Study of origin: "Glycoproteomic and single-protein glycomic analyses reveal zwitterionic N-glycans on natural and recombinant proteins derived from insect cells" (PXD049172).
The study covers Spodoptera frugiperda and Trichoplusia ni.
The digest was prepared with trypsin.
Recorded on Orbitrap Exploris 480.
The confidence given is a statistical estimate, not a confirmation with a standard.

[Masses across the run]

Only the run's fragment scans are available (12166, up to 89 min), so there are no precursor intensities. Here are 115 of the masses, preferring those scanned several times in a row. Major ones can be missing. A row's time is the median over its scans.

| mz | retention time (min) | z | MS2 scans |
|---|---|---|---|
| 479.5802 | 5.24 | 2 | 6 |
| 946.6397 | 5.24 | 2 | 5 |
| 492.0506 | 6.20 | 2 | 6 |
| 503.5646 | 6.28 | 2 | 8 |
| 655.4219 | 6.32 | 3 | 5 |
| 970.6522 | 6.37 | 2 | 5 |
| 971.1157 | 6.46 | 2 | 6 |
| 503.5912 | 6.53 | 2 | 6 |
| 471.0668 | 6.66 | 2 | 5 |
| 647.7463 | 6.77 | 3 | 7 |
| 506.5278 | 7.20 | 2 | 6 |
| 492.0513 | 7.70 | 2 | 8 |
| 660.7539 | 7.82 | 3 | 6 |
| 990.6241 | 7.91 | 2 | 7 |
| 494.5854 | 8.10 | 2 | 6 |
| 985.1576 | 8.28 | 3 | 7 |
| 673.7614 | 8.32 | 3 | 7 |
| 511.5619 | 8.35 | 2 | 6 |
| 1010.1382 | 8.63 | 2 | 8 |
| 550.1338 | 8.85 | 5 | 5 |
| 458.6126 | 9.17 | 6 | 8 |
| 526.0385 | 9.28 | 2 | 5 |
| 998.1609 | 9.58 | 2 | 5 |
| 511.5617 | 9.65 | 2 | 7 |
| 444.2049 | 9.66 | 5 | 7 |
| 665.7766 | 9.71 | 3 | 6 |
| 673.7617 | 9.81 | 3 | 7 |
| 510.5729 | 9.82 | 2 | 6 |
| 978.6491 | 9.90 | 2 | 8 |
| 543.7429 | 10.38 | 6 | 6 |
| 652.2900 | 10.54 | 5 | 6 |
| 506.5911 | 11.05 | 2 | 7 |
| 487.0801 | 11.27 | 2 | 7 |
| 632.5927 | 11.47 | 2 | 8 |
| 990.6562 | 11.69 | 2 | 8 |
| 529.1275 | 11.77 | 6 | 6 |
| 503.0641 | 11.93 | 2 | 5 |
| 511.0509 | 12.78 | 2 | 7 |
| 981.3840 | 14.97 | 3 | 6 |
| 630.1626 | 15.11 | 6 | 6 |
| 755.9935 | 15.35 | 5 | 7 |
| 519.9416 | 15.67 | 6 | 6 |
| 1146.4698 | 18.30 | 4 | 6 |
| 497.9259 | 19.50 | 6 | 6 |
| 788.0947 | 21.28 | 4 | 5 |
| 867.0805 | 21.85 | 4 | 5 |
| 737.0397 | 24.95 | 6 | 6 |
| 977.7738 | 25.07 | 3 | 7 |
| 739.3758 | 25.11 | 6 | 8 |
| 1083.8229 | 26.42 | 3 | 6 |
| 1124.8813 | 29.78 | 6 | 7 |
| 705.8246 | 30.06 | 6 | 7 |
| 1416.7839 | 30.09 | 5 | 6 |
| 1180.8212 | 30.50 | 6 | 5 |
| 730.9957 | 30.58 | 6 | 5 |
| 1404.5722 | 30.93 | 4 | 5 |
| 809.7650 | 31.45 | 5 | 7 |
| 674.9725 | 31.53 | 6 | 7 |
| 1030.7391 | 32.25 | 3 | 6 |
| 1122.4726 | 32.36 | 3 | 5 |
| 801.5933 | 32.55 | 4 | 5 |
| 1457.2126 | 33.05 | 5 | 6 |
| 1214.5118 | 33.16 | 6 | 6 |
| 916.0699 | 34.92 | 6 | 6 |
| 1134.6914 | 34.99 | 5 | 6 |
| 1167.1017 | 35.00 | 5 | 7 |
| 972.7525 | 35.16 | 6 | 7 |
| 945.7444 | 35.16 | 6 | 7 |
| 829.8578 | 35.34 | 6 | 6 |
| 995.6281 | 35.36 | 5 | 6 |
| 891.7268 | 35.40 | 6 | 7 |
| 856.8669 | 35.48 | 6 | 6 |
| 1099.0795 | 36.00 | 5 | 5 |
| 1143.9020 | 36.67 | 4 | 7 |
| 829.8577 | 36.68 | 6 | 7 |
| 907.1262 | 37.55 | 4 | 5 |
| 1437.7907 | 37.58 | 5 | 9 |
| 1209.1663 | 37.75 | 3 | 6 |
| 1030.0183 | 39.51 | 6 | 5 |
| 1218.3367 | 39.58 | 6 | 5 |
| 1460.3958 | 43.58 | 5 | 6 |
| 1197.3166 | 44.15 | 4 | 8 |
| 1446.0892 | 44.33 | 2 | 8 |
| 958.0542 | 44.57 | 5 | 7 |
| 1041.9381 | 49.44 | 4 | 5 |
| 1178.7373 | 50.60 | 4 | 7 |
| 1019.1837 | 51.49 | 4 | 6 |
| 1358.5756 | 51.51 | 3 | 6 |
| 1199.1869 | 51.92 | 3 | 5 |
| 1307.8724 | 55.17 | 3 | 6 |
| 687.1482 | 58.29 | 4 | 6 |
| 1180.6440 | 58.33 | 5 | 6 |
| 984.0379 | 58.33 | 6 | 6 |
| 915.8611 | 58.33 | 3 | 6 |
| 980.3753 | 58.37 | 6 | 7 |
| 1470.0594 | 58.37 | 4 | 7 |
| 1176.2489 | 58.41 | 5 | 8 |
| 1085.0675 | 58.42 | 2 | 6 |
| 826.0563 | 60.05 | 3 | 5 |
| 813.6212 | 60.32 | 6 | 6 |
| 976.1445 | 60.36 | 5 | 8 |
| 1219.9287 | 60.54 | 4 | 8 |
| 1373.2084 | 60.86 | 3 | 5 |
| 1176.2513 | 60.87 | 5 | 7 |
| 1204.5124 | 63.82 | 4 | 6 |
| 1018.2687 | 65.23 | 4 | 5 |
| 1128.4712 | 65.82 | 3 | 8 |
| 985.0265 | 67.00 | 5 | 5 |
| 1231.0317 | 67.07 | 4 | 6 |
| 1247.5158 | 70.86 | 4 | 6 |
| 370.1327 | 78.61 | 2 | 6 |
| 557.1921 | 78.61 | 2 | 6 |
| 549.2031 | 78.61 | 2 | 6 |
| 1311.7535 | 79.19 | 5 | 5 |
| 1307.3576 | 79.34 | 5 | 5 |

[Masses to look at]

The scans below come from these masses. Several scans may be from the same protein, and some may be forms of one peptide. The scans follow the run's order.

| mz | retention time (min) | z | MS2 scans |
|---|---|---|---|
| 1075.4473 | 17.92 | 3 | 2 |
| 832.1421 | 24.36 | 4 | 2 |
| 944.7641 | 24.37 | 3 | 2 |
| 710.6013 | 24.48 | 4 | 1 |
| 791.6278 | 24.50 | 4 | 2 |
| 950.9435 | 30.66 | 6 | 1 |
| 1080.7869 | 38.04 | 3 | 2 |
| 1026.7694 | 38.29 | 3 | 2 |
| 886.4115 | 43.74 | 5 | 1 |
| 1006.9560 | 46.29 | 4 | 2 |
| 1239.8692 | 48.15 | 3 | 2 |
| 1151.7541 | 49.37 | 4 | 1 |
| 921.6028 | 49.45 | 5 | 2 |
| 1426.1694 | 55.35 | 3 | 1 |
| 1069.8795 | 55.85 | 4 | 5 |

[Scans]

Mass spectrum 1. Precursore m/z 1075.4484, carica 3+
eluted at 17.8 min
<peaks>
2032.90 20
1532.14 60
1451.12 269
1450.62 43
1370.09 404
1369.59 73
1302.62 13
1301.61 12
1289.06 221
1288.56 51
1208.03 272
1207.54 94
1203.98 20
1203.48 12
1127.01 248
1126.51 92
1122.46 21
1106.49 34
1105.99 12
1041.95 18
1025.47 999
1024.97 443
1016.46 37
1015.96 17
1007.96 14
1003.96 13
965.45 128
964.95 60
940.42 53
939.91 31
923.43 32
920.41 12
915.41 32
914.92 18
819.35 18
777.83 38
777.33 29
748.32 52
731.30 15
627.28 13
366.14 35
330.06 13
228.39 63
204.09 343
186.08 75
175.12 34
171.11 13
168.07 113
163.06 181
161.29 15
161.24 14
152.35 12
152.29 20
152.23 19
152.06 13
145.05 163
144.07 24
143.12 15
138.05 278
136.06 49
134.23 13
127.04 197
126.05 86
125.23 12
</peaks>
Fragment annotation: 1025.47 (Y1(2+) iso1), 1024.97 (Y1(2+)), 204.09 (HexNAc), 138.05 (HexNAc fragment), 168.07 (HexNAc-2H2O), 1207.54 (Y3(2+)), 1126.51 (Y2(2+)), 186.08 (HexNAc-H2O), 1369.59 (Y5(2+)), 748.32 (y6), 1288.56 (Y4(2+)), 777.83 (b14-18(2+)), 366.14 (HexHexNAc), 175.12 (y1), 923.43 (Y0(2+)), 144.07 (HexNAc fragment), 819.35 (y7), 731.30 (y6-17), 143.12 (a2), 171.11 (b2), 920.41 (y8)
Top hit: VAPIDRN[Glycan:HexNAc2Hex6]C[Carbamidomethyl]TAPGC[Carbamidomethyl]C[Carbamidomethyl]VR (probable, 90%)
Protein: SFRICE_010347 (SFRICE_010347, A0A2H1WSQ8)

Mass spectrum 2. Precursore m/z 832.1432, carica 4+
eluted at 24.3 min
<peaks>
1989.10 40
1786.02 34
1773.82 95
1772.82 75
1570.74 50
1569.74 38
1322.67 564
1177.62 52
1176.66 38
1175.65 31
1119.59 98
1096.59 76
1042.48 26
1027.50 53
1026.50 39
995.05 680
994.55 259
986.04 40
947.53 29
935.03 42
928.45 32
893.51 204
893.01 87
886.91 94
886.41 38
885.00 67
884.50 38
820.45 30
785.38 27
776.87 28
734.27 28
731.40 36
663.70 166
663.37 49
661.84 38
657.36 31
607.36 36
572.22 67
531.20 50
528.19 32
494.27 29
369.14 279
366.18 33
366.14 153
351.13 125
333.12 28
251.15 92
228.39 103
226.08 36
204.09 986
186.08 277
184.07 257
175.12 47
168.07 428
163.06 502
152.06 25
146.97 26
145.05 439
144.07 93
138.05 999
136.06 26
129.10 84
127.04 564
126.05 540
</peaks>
Fragment annotation: 138.05 (HexNAc fragment), 204.09 (HexNAc), 168.07 (HexNAc-2H2O), 186.08 (HexNAc-H2O), 994.55 (Y1(2+)), 366.14 (HexHexNAc), 144.07 (HexNAc fragment), 251.15 (b2), 893.01 (Y0(2+)), 129.10 (y1-18), 663.37 (Y1(3+)), 1176.66 (b11 iso1), 607.36 (b5), 366.18 (b3), 528.19 (Hex2HexNAc), 1175.65 (b11), 494.27 (b4)
Top hit: LHDKINGQIGVHIVN[Glycan:HexNAc2Hex7]K (probable, 90%)
Protein: Fucosyltransferase (LOC118264033, A0A9R0CX09)

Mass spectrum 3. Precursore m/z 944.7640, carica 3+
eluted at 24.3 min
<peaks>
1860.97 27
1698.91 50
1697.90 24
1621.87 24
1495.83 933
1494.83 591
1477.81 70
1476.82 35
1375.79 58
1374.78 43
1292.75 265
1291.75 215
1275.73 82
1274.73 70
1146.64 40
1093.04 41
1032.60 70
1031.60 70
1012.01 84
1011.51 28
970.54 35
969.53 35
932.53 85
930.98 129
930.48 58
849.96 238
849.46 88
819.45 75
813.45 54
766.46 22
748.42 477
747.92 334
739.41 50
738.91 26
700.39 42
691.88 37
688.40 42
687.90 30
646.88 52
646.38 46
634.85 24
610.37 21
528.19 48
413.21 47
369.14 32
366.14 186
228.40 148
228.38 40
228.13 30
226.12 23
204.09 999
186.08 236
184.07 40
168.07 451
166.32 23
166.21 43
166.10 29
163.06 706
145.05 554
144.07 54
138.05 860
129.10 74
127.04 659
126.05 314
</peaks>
Fragment annotation: 204.09 (HexNAc), 1495.83 (Y1 iso1), 138.05 (HexNAc fragment), 1494.83 (Y1), 748.42 (Y1(2+) iso1), 168.07 (HexNAc-2H2O), 747.92 (Y1(2+)), 1292.75 (Y0 iso1), 186.08 (HexNAc-H2O), 1291.75 (Y0), 366.14 (HexHexNAc), 849.46 (Y2(2+)), 932.53 (b9), 819.45 (b8), 129.10 (y1-18), 1032.60 (b10 iso1), 1031.60 (b10), 930.48 (Y3(2+)), 144.07 (HexNAc fragment), 646.88 (Y0(2+) iso1), 528.19 (Hex2HexNAc), 413.21 (b4), 646.38 (Y0(2+)), 228.13 (b2), 1011.51 (Y4(2+)), 1697.90 (Y2), 766.46 (y7), 610.37 (y5)
Top hit: INGQIGVHIVN[Glycan:HexNAc2Hex7]K (probable, 90%)
Protein: Fucosyltransferase (LOC118264033, A0A9R0CX09)

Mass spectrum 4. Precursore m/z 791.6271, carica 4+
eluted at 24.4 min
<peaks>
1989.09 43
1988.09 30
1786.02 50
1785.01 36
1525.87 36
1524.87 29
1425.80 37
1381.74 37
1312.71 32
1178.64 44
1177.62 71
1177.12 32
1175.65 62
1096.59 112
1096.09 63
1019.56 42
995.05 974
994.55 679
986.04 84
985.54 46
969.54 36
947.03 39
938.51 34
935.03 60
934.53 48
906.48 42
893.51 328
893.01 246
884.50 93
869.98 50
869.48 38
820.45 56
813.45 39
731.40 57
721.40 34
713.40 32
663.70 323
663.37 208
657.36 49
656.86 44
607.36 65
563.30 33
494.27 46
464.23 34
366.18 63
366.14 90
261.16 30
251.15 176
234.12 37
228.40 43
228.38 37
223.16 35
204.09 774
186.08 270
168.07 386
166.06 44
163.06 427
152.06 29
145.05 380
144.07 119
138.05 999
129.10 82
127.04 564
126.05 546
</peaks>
Fragment annotation: 138.05 (HexNAc fragment), 995.05 (Y1(2+) iso1), 204.09 (HexNAc), 994.55 (Y1(2+)), 168.07 (HexNAc-2H2O), 893.51 (Y0(2+) iso1), 663.70 (Y1(3+) iso1), 186.08 (HexNAc-H2O), 893.01 (Y0(2+)), 663.37 (Y1(3+)), 251.15 (b2), 144.07 (HexNAc fragment), 1096.59 (Y2(2+) iso1), 366.14 (HexHexNAc), 129.10 (y1-18), 1177.62 (Y3(2+) iso1), 607.36 (b5), 1096.09 (Y2(2+)), 366.18 (b3), 1175.65 (b11), 1786.02 (Y0 iso1), 657.36 (b12(2+) iso1), 494.27 (b4), 656.86 (b12(2+)), 1989.09 (Y1 iso1), 906.48 (b8), 1019.56 (b9), 1425.80 (b13), 1525.87 (b14 iso1), 1785.01 (Y0), 223.16 (a2), 721.40 (b6), 713.40 (b13(2+)), 1312.71 (b12), 1177.12 (Y3(2+)), 1988.09 (Y1), 261.16 (y2), 1524.87 (b14)
Top hit: LHDKINGQIGVHIVN[Glycan:HexNAc2Hex6]K (probable, 90%)
Protein: Fucosyltransferase (LOC118264033, A0A9R0CX09)

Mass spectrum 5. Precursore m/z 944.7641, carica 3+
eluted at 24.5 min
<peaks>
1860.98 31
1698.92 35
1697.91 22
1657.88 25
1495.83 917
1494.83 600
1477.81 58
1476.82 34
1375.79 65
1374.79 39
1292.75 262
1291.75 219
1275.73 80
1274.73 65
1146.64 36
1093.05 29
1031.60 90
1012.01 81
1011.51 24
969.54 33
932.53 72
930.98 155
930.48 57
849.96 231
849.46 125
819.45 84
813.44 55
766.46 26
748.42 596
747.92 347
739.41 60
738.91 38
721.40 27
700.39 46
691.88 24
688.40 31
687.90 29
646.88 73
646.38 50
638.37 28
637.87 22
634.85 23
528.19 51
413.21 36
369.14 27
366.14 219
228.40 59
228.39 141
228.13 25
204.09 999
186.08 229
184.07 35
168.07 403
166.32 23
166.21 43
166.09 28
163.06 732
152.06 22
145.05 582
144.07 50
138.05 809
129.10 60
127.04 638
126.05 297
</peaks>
Fragment annotation: 204.09 (HexNAc), 1495.83 (Y1 iso1), 138.05 (HexNAc fragment), 1494.83 (Y1), 748.42 (Y1(2+) iso1), 168.07 (HexNAc-2H2O), 747.92 (Y1(2+)), 1292.75 (Y0 iso1), 849.96 (Y2(2+) iso1), 186.08 (HexNAc-H2O), 1291.75 (Y0), 366.14 (HexHexNAc), 849.46 (Y2(2+)), 1031.60 (b10), 819.45 (b8), 646.88 (Y0(2+) iso1), 932.53 (b9), 129.10 (y1-18), 930.48 (Y3(2+)), 528.19 (Hex2HexNAc), 144.07 (HexNAc fragment), 646.38 (Y0(2+)), 413.21 (b4), 1698.92 (Y2 iso1), 766.46 (y7), 228.13 (b2), 1011.51 (Y4(2+)), 1697.91 (Y2)
Top hit: INGQIGVHIVN[Glycan:HexNAc2Hex7]K (probable, 90%)
Protein: Fucosyltransferase (LOC118264033, A0A9R0CX09)

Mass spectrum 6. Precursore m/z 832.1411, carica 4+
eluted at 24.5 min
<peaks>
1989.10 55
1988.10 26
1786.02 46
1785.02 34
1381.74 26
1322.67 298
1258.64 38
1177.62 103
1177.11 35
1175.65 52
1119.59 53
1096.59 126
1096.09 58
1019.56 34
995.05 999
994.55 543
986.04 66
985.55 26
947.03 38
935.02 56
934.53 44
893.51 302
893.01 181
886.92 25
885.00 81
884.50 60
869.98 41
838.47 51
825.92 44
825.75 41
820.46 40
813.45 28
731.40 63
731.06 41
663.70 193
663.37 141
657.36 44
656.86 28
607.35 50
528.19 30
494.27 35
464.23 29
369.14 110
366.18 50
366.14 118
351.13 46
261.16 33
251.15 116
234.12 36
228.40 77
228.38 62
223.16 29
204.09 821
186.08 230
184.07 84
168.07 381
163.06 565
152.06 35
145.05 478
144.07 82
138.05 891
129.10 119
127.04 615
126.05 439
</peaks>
Fragment annotation: 995.05 (Y1(2+) iso1), 138.05 (HexNAc fragment), 204.09 (HexNAc), 994.55 (Y1(2+)), 168.07 (HexNAc-2H2O), 893.51 (Y0(2+) iso1), 186.08 (HexNAc-H2O), 663.70 (Y1(3+) iso1), 893.01 (Y0(2+)), 663.37 (Y1(3+)), 1096.59 (Y2(2+) iso1), 129.10 (y1-18), 366.14 (HexHexNAc), 251.15 (b2), 144.07 (HexNAc fragment), 731.40 (Y2(3+) iso1), 1096.09 (Y2(2+)), 1989.10 (Y1 iso1), 1175.65 (b11), 366.18 (b3), 607.35 (b5), 1786.02 (Y0 iso1), 657.36 (b12(2+) iso1), 731.06 (Y2(3+)), 494.27 (b4), 1177.11 (Y3(2+)), 1019.56 (b9), 1785.02 (Y0), 261.16 (y2), 528.19 (Hex2HexNAc), 223.16 (a2), 656.86 (b12(2+)), 1988.10 (Y1)
Top hit: LHDKINGQIGVHIVN[Glycan:HexNAc2Hex7]K (probable, 90%)
Protein: Fucosyltransferase (LOC118264033, A0A9R0CX09)

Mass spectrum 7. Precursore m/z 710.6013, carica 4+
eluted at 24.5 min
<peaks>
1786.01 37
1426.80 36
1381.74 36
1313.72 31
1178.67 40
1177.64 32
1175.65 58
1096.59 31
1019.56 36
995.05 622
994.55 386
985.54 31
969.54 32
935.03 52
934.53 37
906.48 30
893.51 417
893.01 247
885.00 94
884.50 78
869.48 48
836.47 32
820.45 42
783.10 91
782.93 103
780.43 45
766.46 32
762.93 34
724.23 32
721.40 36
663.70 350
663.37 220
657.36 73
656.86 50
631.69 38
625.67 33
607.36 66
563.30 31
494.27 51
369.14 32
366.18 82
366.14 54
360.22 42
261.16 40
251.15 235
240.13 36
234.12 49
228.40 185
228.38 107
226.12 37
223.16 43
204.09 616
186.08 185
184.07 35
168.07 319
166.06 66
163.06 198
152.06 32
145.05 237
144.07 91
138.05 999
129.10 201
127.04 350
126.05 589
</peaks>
Fragment annotation: 138.05 (HexNAc fragment), 995.05 (Y1(2+) iso1), 204.09 (HexNAc), 893.51 (Y0(2+) iso1), 994.55 (Y1(2+)), 663.70 (Y1(3+) iso1), 168.07 (HexNAc-2H2O), 893.01 (Y0(2+)), 251.15 (b2), 663.37 (Y1(3+)), 129.10 (y1-18), 186.08 (HexNAc-H2O), 144.07 (HexNAc fragment), 366.18 (b3), 657.36 (b12(2+) iso1), 607.36 (b5), 1175.65 (b11), 366.14 (HexHexNAc), 494.27 (b4), 656.86 (b12(2+)), 223.16 (a2), 360.22 (y3), 261.16 (y2), 1178.67 (y11), 721.40 (b6), 1019.56 (b9), 762.93 (b14(2+)), 766.46 (y7), 836.47 (y15(2+)), 906.48 (b8)
Top hit: LHDKINGQIGVHIVN[Glycan:HexNAc2Hex4]K (probable, 90%)
Protein: Fucosyltransferase (LOC118264033, A0A9R0CX09)

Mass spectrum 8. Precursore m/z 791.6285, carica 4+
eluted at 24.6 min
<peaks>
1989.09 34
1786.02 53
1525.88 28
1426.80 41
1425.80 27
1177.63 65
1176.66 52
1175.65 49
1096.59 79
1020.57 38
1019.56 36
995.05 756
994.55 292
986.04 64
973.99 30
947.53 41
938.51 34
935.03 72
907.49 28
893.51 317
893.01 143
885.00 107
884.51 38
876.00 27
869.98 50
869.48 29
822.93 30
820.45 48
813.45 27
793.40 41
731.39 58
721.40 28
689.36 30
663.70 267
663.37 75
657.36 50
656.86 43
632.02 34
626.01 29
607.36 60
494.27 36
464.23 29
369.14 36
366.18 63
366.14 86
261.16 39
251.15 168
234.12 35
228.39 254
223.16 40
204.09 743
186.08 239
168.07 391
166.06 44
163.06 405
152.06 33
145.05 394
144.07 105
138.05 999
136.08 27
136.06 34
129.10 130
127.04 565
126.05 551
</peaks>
Fragment annotation: 138.05 (HexNAc fragment), 204.09 (HexNAc), 168.07 (HexNAc-2H2O), 994.55 (Y1(2+)), 186.08 (HexNAc-H2O), 251.15 (b2), 893.01 (Y0(2+)), 129.10 (y1-18), 144.07 (HexNAc fragment), 366.14 (HexHexNAc), 663.37 (Y1(3+)), 366.18 (b3), 607.36 (b5), 1176.66 (b11 iso1), 657.36 (b12(2+) iso1), 1175.65 (b11), 656.86 (b12(2+)), 1426.80 (b13 iso1), 223.16 (a2), 261.16 (y2), 1020.57 (b9 iso1), 494.27 (b4), 1019.56 (b9), 721.40 (b6), 1425.80 (b13)
Top hit: LHDKINGQIGVHIVN[Glycan:HexNAc2Hex6]K (probable, 90%)
Protein: Fucosyltransferase (LOC118264033, A0A9R0CX09)

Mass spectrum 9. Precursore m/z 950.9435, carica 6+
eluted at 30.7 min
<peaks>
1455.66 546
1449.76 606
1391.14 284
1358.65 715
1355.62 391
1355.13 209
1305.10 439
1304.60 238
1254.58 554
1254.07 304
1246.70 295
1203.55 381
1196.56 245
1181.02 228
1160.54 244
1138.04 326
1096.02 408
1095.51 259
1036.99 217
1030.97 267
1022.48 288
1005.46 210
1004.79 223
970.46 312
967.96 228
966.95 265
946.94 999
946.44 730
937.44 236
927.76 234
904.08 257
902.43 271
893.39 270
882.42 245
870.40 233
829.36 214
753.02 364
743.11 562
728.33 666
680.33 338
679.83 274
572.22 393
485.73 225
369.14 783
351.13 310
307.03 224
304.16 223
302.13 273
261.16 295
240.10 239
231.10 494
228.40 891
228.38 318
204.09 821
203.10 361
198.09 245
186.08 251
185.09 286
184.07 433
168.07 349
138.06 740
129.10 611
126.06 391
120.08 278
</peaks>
Fragment annotation: none
Top hit: unassigned

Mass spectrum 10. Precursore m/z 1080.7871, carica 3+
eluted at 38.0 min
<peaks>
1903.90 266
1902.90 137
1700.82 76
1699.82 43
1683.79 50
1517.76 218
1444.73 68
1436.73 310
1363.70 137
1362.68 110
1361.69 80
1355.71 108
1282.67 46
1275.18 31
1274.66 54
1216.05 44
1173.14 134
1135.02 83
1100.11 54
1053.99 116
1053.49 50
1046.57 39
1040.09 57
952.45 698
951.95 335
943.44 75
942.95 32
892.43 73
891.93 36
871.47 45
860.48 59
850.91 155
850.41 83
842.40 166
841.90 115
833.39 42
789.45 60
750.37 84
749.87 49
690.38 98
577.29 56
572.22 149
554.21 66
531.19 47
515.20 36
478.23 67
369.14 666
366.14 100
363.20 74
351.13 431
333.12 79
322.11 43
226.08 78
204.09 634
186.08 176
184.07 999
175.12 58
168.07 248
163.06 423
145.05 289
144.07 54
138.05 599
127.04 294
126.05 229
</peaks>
Fragment annotation: 184.07 (b2-18), 952.45 (Y1(2+) iso1), 204.09 (HexNAc), 138.05 (HexNAc fragment), 951.95 (Y1(2+)), 1903.90 (Y1 iso1), 168.07 (HexNAc-2H2O), 186.08 (HexNAc-H2O), 850.91 (Y0(2+) iso1), 1902.90 (Y1), 1363.70 (y12 iso2), 1053.99 (Y2(2+) iso1), 1362.68 (y12 iso1), 366.14 (HexHexNAc), 690.38 (y6), 750.37 (y13(2+) iso1), 850.41 (Y0(2+)), 1361.69 (y12), 1700.82 (Y0 iso1), 363.20 (y3), 478.23 (y4), 789.45 (y7), 860.48 (y8), 175.12 (y1), 577.29 (y5), 144.07 (HexNAc fragment), 1053.49 (Y2(2+)), 749.87 (y13(2+)), 1699.82 (Y0), 322.11 (b3-17), 1046.57 (y9)
Top hit: SN[Glycan:HexNAc2Hex7]HSNNWAVLVDTSR (probable, 90%)
Protein: GPI-anchor transamidase (LOC118266341, A0A9R0EHR4)

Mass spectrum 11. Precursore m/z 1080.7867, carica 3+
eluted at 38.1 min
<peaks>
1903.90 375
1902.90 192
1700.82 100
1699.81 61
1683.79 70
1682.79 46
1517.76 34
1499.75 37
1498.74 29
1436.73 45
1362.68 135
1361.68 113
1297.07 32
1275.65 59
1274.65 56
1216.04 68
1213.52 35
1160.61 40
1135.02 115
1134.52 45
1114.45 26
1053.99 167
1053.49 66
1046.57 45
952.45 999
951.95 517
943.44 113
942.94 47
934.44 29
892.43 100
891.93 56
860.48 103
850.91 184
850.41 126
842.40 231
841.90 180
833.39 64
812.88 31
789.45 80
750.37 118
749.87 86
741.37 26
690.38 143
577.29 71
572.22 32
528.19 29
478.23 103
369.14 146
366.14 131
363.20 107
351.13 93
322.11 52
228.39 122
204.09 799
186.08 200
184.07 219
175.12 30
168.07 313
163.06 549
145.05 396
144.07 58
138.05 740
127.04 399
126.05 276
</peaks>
Fragment annotation: 952.45 (Y1(2+) iso1), 204.09 (HexNAc), 138.05 (HexNAc fragment), 951.95 (Y1(2+)), 1903.90 (Y1 iso1), 168.07 (HexNAc-2H2O), 184.07 (b2-18), 186.08 (HexNAc-H2O), 1902.90 (Y1), 850.91 (Y0(2+) iso1), 690.38 (y6), 1362.68 (y12 iso1), 366.14 (HexHexNAc), 850.41 (Y0(2+)), 750.37 (y13(2+) iso1), 1135.02 (Y3(2+) iso1), 1361.68 (y12), 363.20 (y3), 478.23 (y4), 860.48 (y8), 1700.82 (Y0 iso1), 749.87 (y13(2+)), 789.45 (y7), 577.29 (y5), 1053.49 (Y2(2+)), 1699.81 (Y0), 1275.65 (y11 iso1), 144.07 (HexNAc fragment), 1274.65 (y11), 322.11 (b3-17), 1046.57 (y9), 1134.52 (Y3(2+)), 1160.61 (y10), 1499.75 (y13 iso1), 175.12 (y1), 1498.74 (y13), 528.19 (Hex2HexNAc)
Top hit: SN[Glycan:HexNAc2Hex7]HSNNWAVLVDTSR (probable, 90%)
Protein: GPI-anchor transamidase (LOC118266341, A0A9R0EHR4)

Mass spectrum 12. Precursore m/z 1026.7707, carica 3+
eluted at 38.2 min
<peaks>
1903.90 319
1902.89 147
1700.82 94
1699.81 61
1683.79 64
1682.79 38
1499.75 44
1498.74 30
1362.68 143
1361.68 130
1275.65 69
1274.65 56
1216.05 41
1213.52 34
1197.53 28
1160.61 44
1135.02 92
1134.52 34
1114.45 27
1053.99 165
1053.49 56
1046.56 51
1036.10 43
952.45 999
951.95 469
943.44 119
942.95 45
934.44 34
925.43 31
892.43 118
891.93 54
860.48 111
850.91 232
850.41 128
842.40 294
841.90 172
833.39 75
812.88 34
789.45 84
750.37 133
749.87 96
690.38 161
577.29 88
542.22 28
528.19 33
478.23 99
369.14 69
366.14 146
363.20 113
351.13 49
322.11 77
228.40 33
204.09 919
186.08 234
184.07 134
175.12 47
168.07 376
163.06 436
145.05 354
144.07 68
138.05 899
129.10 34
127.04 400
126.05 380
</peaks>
Fragment annotation: 952.45 (Y1(2+) iso1), 204.09 (HexNAc), 138.05 (HexNAc fragment), 951.95 (Y1(2+)), 168.07 (HexNAc-2H2O), 1903.90 (Y1 iso1), 186.08 (HexNAc-H2O), 850.91 (Y0(2+) iso1), 690.38 (y6), 1902.89 (Y1), 366.14 (HexHexNAc), 1362.68 (y12 iso1), 184.07 (b2-18), 750.37 (y13(2+) iso1), 1361.68 (y12), 850.41 (Y0(2+)), 363.20 (y3), 860.48 (y8), 478.23 (y4), 749.87 (y13(2+)), 1700.82 (Y0 iso1), 577.29 (y5), 789.45 (y7), 322.11 (b3-17), 1275.65 (y11 iso1), 144.07 (HexNAc fragment), 1699.81 (Y0), 1274.65 (y11), 1053.49 (Y2(2+)), 1046.56 (y9), 175.12 (y1), 1499.75 (y13 iso1), 1160.61 (y10), 1134.52 (Y3(2+)), 528.19 (Hex2HexNAc), 1498.74 (y13)
Top hit: SN[Glycan:HexNAc2Hex6]HSNNWAVLVDTSR (probable, 90%)
Protein: GPI-anchor transamidase (LOC118266341, A0A9R0EHR4)

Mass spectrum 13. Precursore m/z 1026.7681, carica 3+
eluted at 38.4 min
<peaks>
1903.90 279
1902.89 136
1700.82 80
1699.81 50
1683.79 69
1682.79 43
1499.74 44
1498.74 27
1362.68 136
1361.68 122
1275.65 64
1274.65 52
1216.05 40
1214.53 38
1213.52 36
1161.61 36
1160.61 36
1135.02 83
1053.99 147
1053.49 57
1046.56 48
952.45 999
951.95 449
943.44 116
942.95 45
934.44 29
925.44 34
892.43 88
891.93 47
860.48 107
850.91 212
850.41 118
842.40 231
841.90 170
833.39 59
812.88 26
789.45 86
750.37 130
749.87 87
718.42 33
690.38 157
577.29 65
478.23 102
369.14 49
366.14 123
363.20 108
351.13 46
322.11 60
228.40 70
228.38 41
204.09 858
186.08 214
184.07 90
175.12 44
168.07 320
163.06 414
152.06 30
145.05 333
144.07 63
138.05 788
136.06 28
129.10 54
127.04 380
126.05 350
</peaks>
Fragment annotation: 952.45 (Y1(2+) iso1), 204.09 (HexNAc), 138.05 (HexNAc fragment), 951.95 (Y1(2+)), 168.07 (HexNAc-2H2O), 1903.90 (Y1 iso1), 186.08 (HexNAc-H2O), 850.91 (Y0(2+) iso1), 690.38 (y6), 1362.68 (y12 iso1), 1902.89 (Y1), 750.37 (y13(2+) iso1), 366.14 (HexHexNAc), 1361.68 (y12), 850.41 (Y0(2+)), 363.20 (y3), 860.48 (y8), 478.23 (y4), 184.07 (b2-18), 749.87 (y13(2+)), 789.45 (y7), 1700.82 (Y0 iso1), 577.29 (y5), 1275.65 (y11 iso1), 144.07 (HexNAc fragment), 322.11 (b3-17), 1053.49 (Y2(2+)), 1274.65 (y11), 1699.81 (Y0), 1046.56 (y9), 1499.74 (y13 iso1), 175.12 (y1), 1161.61 (y10 iso1), 1160.61 (y10), 1498.74 (y13)
Top hit: SN[Glycan:HexNAc2Hex6]HSNNWAVLVDTSR (probable, 90%)
Protein: GPI-anchor transamidase (LOC118266341, A0A9R0EHR4)

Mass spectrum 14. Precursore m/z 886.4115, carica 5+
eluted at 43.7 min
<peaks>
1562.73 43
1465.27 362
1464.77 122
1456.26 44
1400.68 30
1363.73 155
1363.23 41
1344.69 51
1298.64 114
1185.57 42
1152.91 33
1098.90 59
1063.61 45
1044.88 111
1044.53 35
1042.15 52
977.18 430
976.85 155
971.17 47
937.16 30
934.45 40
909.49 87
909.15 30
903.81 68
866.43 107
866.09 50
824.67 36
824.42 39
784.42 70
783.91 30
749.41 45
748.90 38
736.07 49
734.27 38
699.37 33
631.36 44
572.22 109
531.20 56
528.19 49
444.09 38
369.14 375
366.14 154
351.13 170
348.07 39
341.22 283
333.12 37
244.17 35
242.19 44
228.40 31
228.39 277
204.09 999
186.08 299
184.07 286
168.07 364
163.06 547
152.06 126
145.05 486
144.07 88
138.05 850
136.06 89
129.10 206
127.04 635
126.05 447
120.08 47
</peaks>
Fragment annotation: 204.09 (HexNAc), 138.05 (HexNAc fragment), 977.18 (Y1(3+) iso1), 168.07 (HexNAc-2H2O), 1465.27 (Y1(2+) iso1), 186.08 (HexNAc-H2O), 129.10 (y1-18), 976.85 (Y1(3+)), 366.14 (HexHexNAc), 1464.77 (Y1(2+)), 1044.88 (Y2(3+) iso1), 144.07 (HexNAc fragment), 909.49 (Y0(3+) iso1), 784.42 (b14(2+)), 528.19 (Hex2HexNAc), 120.08 (immonium F), 749.41 (b13(2+) iso1), 242.19 (b2), 631.36 (y5), 1363.23 (Y0(2+)), 748.90 (b13(2+)), 1044.53 (Y2(3+)), 699.37 (b12(2+)), 909.15 (Y0(3+))
Top hit: LKQNDAVRPNNFVAVN[Glycan:HexNAc2Hex8]NTVTHFVK (probable, 90%)
Protein: Uncharacterized protein LOC118264298 (LOC118264298, A0A9R0E971)

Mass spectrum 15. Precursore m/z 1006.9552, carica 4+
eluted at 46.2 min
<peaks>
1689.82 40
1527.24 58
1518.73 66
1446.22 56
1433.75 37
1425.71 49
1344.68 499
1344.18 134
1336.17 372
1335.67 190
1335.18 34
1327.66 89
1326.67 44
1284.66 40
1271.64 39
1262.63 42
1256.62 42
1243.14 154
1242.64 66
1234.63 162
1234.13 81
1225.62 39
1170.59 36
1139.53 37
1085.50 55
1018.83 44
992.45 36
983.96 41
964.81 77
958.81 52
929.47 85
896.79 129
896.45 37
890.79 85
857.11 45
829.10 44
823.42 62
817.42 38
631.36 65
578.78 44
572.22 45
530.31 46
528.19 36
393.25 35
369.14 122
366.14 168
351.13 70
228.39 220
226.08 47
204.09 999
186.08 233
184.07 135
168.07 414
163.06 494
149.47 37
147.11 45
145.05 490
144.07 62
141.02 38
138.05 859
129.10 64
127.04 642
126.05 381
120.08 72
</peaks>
Fragment annotation: 204.09 (HexNAc), 138.05 (HexNAc fragment), 168.07 (HexNAc-2H2O), 186.08 (HexNAc-H2O), 366.14 (HexHexNAc), 1243.14 (Y0(2+) iso1), 1344.18 (Y1(2+)), 120.08 (immonium F), 1242.64 (Y0(2+)), 631.36 (y5), 129.10 (y1-18), 144.07 (HexNAc fragment), 1425.71 (b13), 226.08 (b2-17), 530.31 (y4), 147.11 (y1), 578.78 (b10(2+)), 896.45 (Y1(3+)), 992.45 (b9-17), 528.19 (Hex2HexNAc), 393.25 (y3)
Top hit: QNDAVRPNNFVAVN[Glycan:HexNAc2Hex7]NTVTHFVK (probable, 90%)
Protein: Uncharacterized protein LOC118264298 (LOC118264298, A0A9R0E971)

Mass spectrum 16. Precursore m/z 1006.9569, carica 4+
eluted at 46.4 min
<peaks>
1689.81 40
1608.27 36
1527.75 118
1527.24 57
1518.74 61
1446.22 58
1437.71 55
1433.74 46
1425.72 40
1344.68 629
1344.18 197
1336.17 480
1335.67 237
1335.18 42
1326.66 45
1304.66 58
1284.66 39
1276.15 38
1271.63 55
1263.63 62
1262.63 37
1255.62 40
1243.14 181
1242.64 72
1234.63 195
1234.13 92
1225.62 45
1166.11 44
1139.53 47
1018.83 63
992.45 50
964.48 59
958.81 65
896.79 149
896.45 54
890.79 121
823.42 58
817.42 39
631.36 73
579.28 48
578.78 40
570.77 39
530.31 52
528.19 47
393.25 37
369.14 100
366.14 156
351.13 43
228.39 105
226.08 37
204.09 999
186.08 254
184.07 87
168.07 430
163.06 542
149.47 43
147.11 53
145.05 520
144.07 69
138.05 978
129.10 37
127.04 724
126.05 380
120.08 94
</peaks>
Fragment annotation: 204.09 (HexNAc), 138.05 (HexNAc fragment), 168.07 (HexNAc-2H2O), 186.08 (HexNAc-H2O), 1344.18 (Y1(2+)), 1243.14 (Y0(2+) iso1), 366.14 (HexHexNAc), 896.79 (Y1(3+) iso1), 120.08 (immonium F), 631.36 (y5), 1242.64 (Y0(2+)), 144.07 (HexNAc fragment), 896.45 (Y1(3+)), 147.11 (y1), 530.31 (y4), 992.45 (b9-17), 579.28 (b10(2+) iso1), 528.19 (Hex2HexNAc), 1326.66 (b12), 1255.62 (b11), 578.78 (b10(2+)), 1425.72 (b13), 393.25 (y3), 226.08 (b2-17), 129.10 (y1-18)
Top hit: QNDAVRPNNFVAVN[Glycan:HexNAc2Hex7]NTVTHFVK (probable, 90%)
Protein: Uncharacterized protein LOC118264298 (LOC118264298, A0A9R0E971)

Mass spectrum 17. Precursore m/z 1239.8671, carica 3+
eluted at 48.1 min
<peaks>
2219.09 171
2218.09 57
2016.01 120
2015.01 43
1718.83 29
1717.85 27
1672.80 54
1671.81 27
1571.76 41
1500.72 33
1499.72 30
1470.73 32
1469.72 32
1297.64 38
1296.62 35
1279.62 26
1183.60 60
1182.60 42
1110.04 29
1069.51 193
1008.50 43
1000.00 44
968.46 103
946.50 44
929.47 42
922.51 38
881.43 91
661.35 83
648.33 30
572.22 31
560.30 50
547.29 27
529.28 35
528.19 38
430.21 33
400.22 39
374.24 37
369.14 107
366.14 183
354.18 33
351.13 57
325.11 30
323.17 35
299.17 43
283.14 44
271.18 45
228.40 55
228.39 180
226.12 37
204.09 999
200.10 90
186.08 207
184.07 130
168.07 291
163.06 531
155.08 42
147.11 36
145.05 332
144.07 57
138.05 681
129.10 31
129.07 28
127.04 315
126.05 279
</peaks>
Fragment annotation: 204.09 (HexNAc), 138.05 (HexNAc fragment), 168.07 (HexNAc-2H2O), 186.08 (HexNAc-H2O), 1069.51 (y10), 366.14 (HexHexNAc), 968.46 (y9), 881.43 (y8), 200.10 (b3), 661.35 (y6), 1183.60 (y11 iso1), 144.07 (HexNAc fragment), 2218.09 (Y1), 560.30 (y5), 271.18 (a4), 946.50 (b10), 2015.01 (Y0), 299.17 (b4), 929.47 (b10-17), 1182.60 (y11), 400.22 (b5), 528.19 (Hex2HexNAc), 374.24 (y3), 147.11 (y1), 529.28 (b6-18), 129.10 (y1-18), 648.33 (b7), 129.07 (b2), 547.29 (b6), 1279.62 (y12-17)
Top hit: GAAVTFTAN[Glycan:HexNAc2Hex8]ITSGYTGENLK (probable, 90%)
Protein: Uncharacterized protein LOC118264298 (LOC118264298, A0A9R0E971)

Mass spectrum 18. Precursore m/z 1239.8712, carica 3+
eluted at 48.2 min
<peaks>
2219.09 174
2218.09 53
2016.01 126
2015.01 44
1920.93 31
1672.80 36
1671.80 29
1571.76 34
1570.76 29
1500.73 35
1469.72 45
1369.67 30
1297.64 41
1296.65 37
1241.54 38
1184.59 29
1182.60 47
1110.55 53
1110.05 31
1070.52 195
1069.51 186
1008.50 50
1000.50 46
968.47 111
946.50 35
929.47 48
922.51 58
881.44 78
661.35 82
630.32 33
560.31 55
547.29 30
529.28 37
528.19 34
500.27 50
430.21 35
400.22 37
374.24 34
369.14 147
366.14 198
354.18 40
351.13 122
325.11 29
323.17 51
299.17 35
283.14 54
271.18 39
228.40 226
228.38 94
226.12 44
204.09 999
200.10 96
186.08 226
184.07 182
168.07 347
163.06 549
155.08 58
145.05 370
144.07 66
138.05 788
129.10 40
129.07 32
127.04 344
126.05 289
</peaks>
Fragment annotation: 204.09 (HexNAc), 138.05 (HexNAc fragment), 168.07 (HexNAc-2H2O), 186.08 (HexNAc-H2O), 366.14 (HexHexNAc), 1070.52 (y10 iso1), 1069.51 (y10), 968.47 (y9), 200.10 (b3), 661.35 (y6), 881.44 (y8), 144.07 (HexNAc fragment), 560.31 (y5), 2218.09 (Y1), 929.47 (b10-17), 1182.60 (y11), 2015.01 (Y0), 1297.64 (y12 iso1), 129.10 (y1-18), 271.18 (a4), 529.28 (b6-18), 400.22 (b5), 1296.65 (y12), 299.17 (b4), 946.50 (b10), 374.24 (y3), 528.19 (Hex2HexNAc), 630.32 (b7-18), 129.07 (b2), 547.29 (b6)
Top hit: GAAVTFTAN[Glycan:HexNAc2Hex8]ITSGYTGENLK (probable, 90%)
Protein: Uncharacterized protein LOC118264298 (LOC118264298, A0A9R0E971)

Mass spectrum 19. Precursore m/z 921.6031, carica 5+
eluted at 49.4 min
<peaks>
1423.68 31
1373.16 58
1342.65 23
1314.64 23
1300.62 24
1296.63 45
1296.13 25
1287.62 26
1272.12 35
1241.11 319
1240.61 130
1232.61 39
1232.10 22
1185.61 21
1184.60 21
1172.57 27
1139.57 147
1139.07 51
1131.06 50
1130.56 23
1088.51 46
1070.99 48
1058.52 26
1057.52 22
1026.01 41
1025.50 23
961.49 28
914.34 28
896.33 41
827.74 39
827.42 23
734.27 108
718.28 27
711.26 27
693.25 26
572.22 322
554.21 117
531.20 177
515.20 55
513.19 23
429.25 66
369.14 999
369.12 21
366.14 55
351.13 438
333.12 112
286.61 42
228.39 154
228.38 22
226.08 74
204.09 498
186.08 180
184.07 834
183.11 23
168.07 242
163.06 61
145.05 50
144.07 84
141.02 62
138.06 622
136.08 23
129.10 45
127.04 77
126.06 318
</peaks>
Fragment annotation: none
Top hit: unknown

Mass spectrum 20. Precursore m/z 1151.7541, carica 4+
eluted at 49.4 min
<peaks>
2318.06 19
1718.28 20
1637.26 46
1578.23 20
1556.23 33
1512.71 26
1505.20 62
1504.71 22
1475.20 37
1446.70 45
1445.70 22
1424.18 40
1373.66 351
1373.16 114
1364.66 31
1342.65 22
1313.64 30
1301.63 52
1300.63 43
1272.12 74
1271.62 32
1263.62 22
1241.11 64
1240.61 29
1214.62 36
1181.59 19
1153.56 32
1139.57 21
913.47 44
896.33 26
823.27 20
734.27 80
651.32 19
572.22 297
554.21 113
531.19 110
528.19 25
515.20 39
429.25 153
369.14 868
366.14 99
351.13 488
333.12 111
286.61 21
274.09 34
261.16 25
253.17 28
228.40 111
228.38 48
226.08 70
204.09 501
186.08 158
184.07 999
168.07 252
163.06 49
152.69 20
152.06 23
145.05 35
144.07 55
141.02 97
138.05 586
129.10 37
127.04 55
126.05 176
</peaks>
Fragment annotation: 138.05 (HexNAc fragment), 204.09 (HexNAc), 1373.66 (Y1(2+) iso1), 168.07 (HexNAc-2H2O), 186.08 (HexNAc-H2O), 429.25 (y4), 1373.16 (Y1(2+)), 366.14 (HexHexNAc), 1272.12 (Y0(2+) iso1), 144.07 (HexNAc fragment), 1301.63 (b10 iso1), 913.47 (b7), 1300.63 (b10), 129.10 (y1-18), 1271.62 (Y0(2+)), 253.17 (b2-17), 1512.71 (b12), 528.19 (Hex2HexNAc), 261.16 (y2)
Top hit: LRPHFFDVC[Carbamidomethyl]QPDINC[Carbamidomethyl]TLPANK, glycosylated (about 2061 Da of glycan, composition uncertain), taking the precursor as the M+1 isotope peak (probable, 90%)
Protein: Phosphatidate phosphatase (LOC118266198, A0A9R0EWA7)

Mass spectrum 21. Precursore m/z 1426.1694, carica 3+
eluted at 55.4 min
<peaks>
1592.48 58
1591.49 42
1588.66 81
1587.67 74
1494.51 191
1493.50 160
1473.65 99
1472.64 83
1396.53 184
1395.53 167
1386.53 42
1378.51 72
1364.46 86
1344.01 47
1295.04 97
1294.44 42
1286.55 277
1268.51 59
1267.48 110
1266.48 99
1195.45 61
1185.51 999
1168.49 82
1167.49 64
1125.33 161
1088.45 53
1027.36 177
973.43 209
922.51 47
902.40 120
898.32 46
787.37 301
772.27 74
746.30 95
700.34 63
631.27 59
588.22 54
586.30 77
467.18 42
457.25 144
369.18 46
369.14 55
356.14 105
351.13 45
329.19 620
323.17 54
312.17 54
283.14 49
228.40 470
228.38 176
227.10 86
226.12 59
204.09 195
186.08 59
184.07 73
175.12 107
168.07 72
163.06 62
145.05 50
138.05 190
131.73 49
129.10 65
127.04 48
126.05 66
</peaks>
Fragment annotation: 1185.51 (y11), 329.19 (y3), 787.37 (y7), 1286.55 (y12), 973.43 (y9), 1494.51 (b14-98 iso1), 1125.33 (b10-98), 1493.50 (b14-98), 457.25 (y4), 902.40 (y8), 175.12 (y1), 356.14 (int(EPE)), 1473.65 (y13 iso1), 746.30 (int(PEEFQD)), 227.10 (int(EP)), 1364.46 (b13-98), 1472.64 (y13), 1168.49 (y11-17), 1588.66 (y14 iso1), 586.30 (y5), 1587.67 (y14), 772.27 (b7-98), 1167.49 (y11-18), 700.34 (y6), 631.27 (int(PEEFQ)), 226.12 (b2-17), 1592.48 (b14 iso1), 312.17 (y3-17), 588.22 (b5), 1088.45 (y10), 283.14 (int(QPG)), 369.18 (int(EPAA)), 1591.49 (b14)
Top hit: KNDDDS[Phospho]DGS[Phospho]EPAAEPEEFQDS[Phospho]GEDWTPDADSNEQPGR (probable, 95%)
Protein: E3 ubiquitin-protein ligase (SFRICE_022351, A0A2H1VSI0)

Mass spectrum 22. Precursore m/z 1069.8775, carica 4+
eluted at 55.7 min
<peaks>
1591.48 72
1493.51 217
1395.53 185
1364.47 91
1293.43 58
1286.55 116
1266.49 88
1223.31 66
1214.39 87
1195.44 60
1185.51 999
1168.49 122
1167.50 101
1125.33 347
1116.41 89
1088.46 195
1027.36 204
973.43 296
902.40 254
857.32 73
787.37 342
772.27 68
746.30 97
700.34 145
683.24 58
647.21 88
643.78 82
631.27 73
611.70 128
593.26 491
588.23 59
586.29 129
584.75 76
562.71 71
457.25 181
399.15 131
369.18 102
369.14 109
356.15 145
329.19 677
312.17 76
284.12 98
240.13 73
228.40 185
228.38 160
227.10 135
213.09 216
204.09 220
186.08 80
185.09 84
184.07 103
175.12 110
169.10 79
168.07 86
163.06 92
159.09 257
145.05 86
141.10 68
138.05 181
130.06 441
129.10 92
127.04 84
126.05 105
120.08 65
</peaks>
Same neutral mass as scan 21, at another charge and at about the same time. Recurring here: that scan's y5, y6, y7, y8, y9, y10, y11 and y12.
Fragment annotation: 1185.51 (y11), 329.19 (y3), 593.26 (y11(2+)), 1125.33 (b10-98), 787.37 (y7), 973.43 (y9), 159.09 (immonium W), 902.40 (y8), 1493.51 (b14-98), 213.09 (int(PD)), 1088.46 (y10), 457.25 (y4), 356.15 (int(EPE)), 700.34 (y6), 227.10 (int(EP)), 399.15 (int(PDAD)), 586.29 (y5), 611.70 (b11-98(2+)), 1168.49 (y11-17), 1286.55 (y12), 175.12 (y1), 369.18 (int(EPAA)), 1167.50 (y11-18), 284.12 (int(PDA)), 746.30 (int(PEEFQD)), 1364.47 (b13-98), 647.21 (b12-98(2+)), 185.09 (int(PD-28)), 643.78 (y12(2+)), 169.10 (int(PA)), 312.17 (y3-17), 584.75 (y11-17(2+)), 240.13 (int(PAA)), 631.27 (int(PEEFQ)), 1591.48 (b14), 141.10 (int(PA-28)), 772.27 (b7-98), 1223.31 (b10), 120.08 (immonium F), 588.23 (b5), 1293.43 (b12-98)
Top hit: KNDDDS[Phospho]DGS[Phospho]EPAAEPEEFQDS[Phospho]GEDWTPDADSNEQPGR (probable, 95%)
Protein: E3 ubiquitin-protein ligase (SFRICE_022351, A0A2H1VSI0)

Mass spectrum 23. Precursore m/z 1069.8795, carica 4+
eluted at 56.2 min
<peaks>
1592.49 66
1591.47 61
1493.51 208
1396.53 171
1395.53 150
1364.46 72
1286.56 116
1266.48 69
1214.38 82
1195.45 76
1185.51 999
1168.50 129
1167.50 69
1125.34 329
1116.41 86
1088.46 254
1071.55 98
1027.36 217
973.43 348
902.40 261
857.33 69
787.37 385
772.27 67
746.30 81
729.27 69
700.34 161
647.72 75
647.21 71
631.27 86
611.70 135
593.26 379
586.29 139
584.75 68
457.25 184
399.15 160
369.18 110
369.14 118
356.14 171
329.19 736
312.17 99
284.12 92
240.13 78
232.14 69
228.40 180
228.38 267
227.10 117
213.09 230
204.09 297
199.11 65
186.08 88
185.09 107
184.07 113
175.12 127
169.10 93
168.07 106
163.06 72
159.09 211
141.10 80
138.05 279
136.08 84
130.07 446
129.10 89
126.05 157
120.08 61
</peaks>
The same neutral mass as scan 21, at another charge. Recurring here: scan 21's y5, y6, y7, y8, y9, y10, y11 and y12.
Fragment annotation: 1185.51 (y11), 329.19 (y3), 787.37 (y7), 593.26 (y11(2+)), 973.43 (y9), 1125.34 (b10-98), 902.40 (y8), 1088.46 (y10), 213.09 (int(PD)), 159.09 (immonium W), 1493.51 (b14-98), 457.25 (y4), 356.14 (int(EPE)), 700.34 (y6), 399.15 (int(PDAD)), 586.29 (y5), 611.70 (b11-98(2+)), 1168.50 (y11-17), 175.12 (y1), 227.10 (int(EP)), 1286.56 (y12), 369.18 (int(EPAA)), 185.09 (int(PD-28)), 312.17 (y3-17), 169.10 (int(PA)), 284.12 (int(PDA)), 631.27 (int(PEEFQ)), 746.30 (int(PEEFQD)), 141.10 (int(PA-28)), 240.13 (int(PAA)), 647.72 (b12-98(2+) iso1), 1364.46 (b13-98), 647.21 (b12-98(2+)), 1167.50 (y11-18), 232.14 (y2), 584.75 (y11-17(2+)), 772.27 (b7-98), 1592.49 (b14 iso1), 199.11 (int(TP)), 120.08 (immonium F), 1591.47 (b14)
Top hit: KNDDDS[Phospho]DGS[Phospho]EPAAEPEEFQDS[Phospho]GEDWTPDADSNEQPGR (probable, 85%); alternatively none of these (outside chance, 15%)
Protein: E3 ubiquitin-protein ligase (SFRICE_022351, A0A2H1VSI0)

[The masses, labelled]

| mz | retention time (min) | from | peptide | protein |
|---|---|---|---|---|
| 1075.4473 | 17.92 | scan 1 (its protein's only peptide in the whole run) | VAPIDRN[Glycan:HexNAc2Hex6]C[Carbamidomethyl]TAPGC[Carbamidomethyl]C[Carbamidomethyl]VR | SFRICE_010347 (A0A2H1WSQ8) (rests on one peptide) |
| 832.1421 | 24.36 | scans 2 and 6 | LHDKINGQIGVHIVN[Glycan:HexNAc2Hex7]K | Fucosyltransferase (A0A9R0CX09) |
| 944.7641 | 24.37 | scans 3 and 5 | INGQIGVHIVN[Glycan:HexNAc2Hex7]K | Fucosyltransferase (A0A9R0CX09) |
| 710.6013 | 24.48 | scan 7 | LHDKINGQIGVHIVN[Glycan:HexNAc2Hex4]K | Fucosyltransferase (A0A9R0CX09) |
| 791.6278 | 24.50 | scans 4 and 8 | LHDKINGQIGVHIVN[Glycan:HexNAc2Hex6]K | Fucosyltransferase (A0A9R0CX09) |
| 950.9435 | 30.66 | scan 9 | no label | - |
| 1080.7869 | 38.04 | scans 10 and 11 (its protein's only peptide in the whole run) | SN[Glycan:HexNAc2Hex7]HSNNWAVLVDTSR | GPI-anchor transamidase (A0A9R0EHR4) (rests on one peptide) |
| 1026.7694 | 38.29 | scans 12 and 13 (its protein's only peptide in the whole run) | SN[Glycan:HexNAc2Hex6]HSNNWAVLVDTSR | GPI-anchor transamidase (A0A9R0EHR4) (rests on one peptide) |
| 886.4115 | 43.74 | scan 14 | LKQNDAVRPNNFVAVN[Glycan:HexNAc2Hex8]NTVTHFVK | Uncharacterized protein LOC118264298 (A0A9R0E971) |
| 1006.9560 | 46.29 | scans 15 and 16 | QNDAVRPNNFVAVN[Glycan:HexNAc2Hex7]NTVTHFVK | Uncharacterized protein LOC118264298 (A0A9R0E971) |
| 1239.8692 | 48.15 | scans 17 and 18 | GAAVTFTAN[Glycan:HexNAc2Hex8]ITSGYTGENLK | Uncharacterized protein LOC118264298 (A0A9R0E971) |
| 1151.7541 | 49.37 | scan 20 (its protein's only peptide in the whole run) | LRPHFFDVC[Carbamidomethyl]QPDINC[Carbamidomethyl]TLPANK with an N-glycan of about 2061 Da, composition not settled, taking the precursor as the M+1 isotope peak | Phosphatidate phosphatase (A0A9R0EWA7) (rests on one peptide) |
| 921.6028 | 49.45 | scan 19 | no label | - |
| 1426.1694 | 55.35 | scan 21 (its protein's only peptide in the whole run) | KNDDDS[Phospho]DGS[Phospho]EPAAEPEEFQDS[Phospho]GEDWTPDADSNEQPGR | E3 ubiquitin-protein ligase (A0A2H1VSI0) (rests on one peptide) |
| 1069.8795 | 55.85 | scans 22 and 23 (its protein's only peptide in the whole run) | KNDDDS[Phospho]DGS[Phospho]EPAAEPEEFQDS[Phospho]GEDWTPDADSNEQPGR | E3 ubiquitin-protein ligase (A0A2H1VSI0) (rests on one peptide) |

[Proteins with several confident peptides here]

- Scans 2, 3, 4, 5, 6, 7 and 8: 2 peptides of Fucosyltransferase (LOC118264033, A0A9R0CX09). These scans cover residues 391-406 of its 451 residues.
- Scans 14, 15, 16, 17 and 18: 3 peptides of Uncharacterized protein LOC118264298 (LOC118264298, A0A9R0E971). These scans cover residues 33-52 and 127-150 of its 508 residues.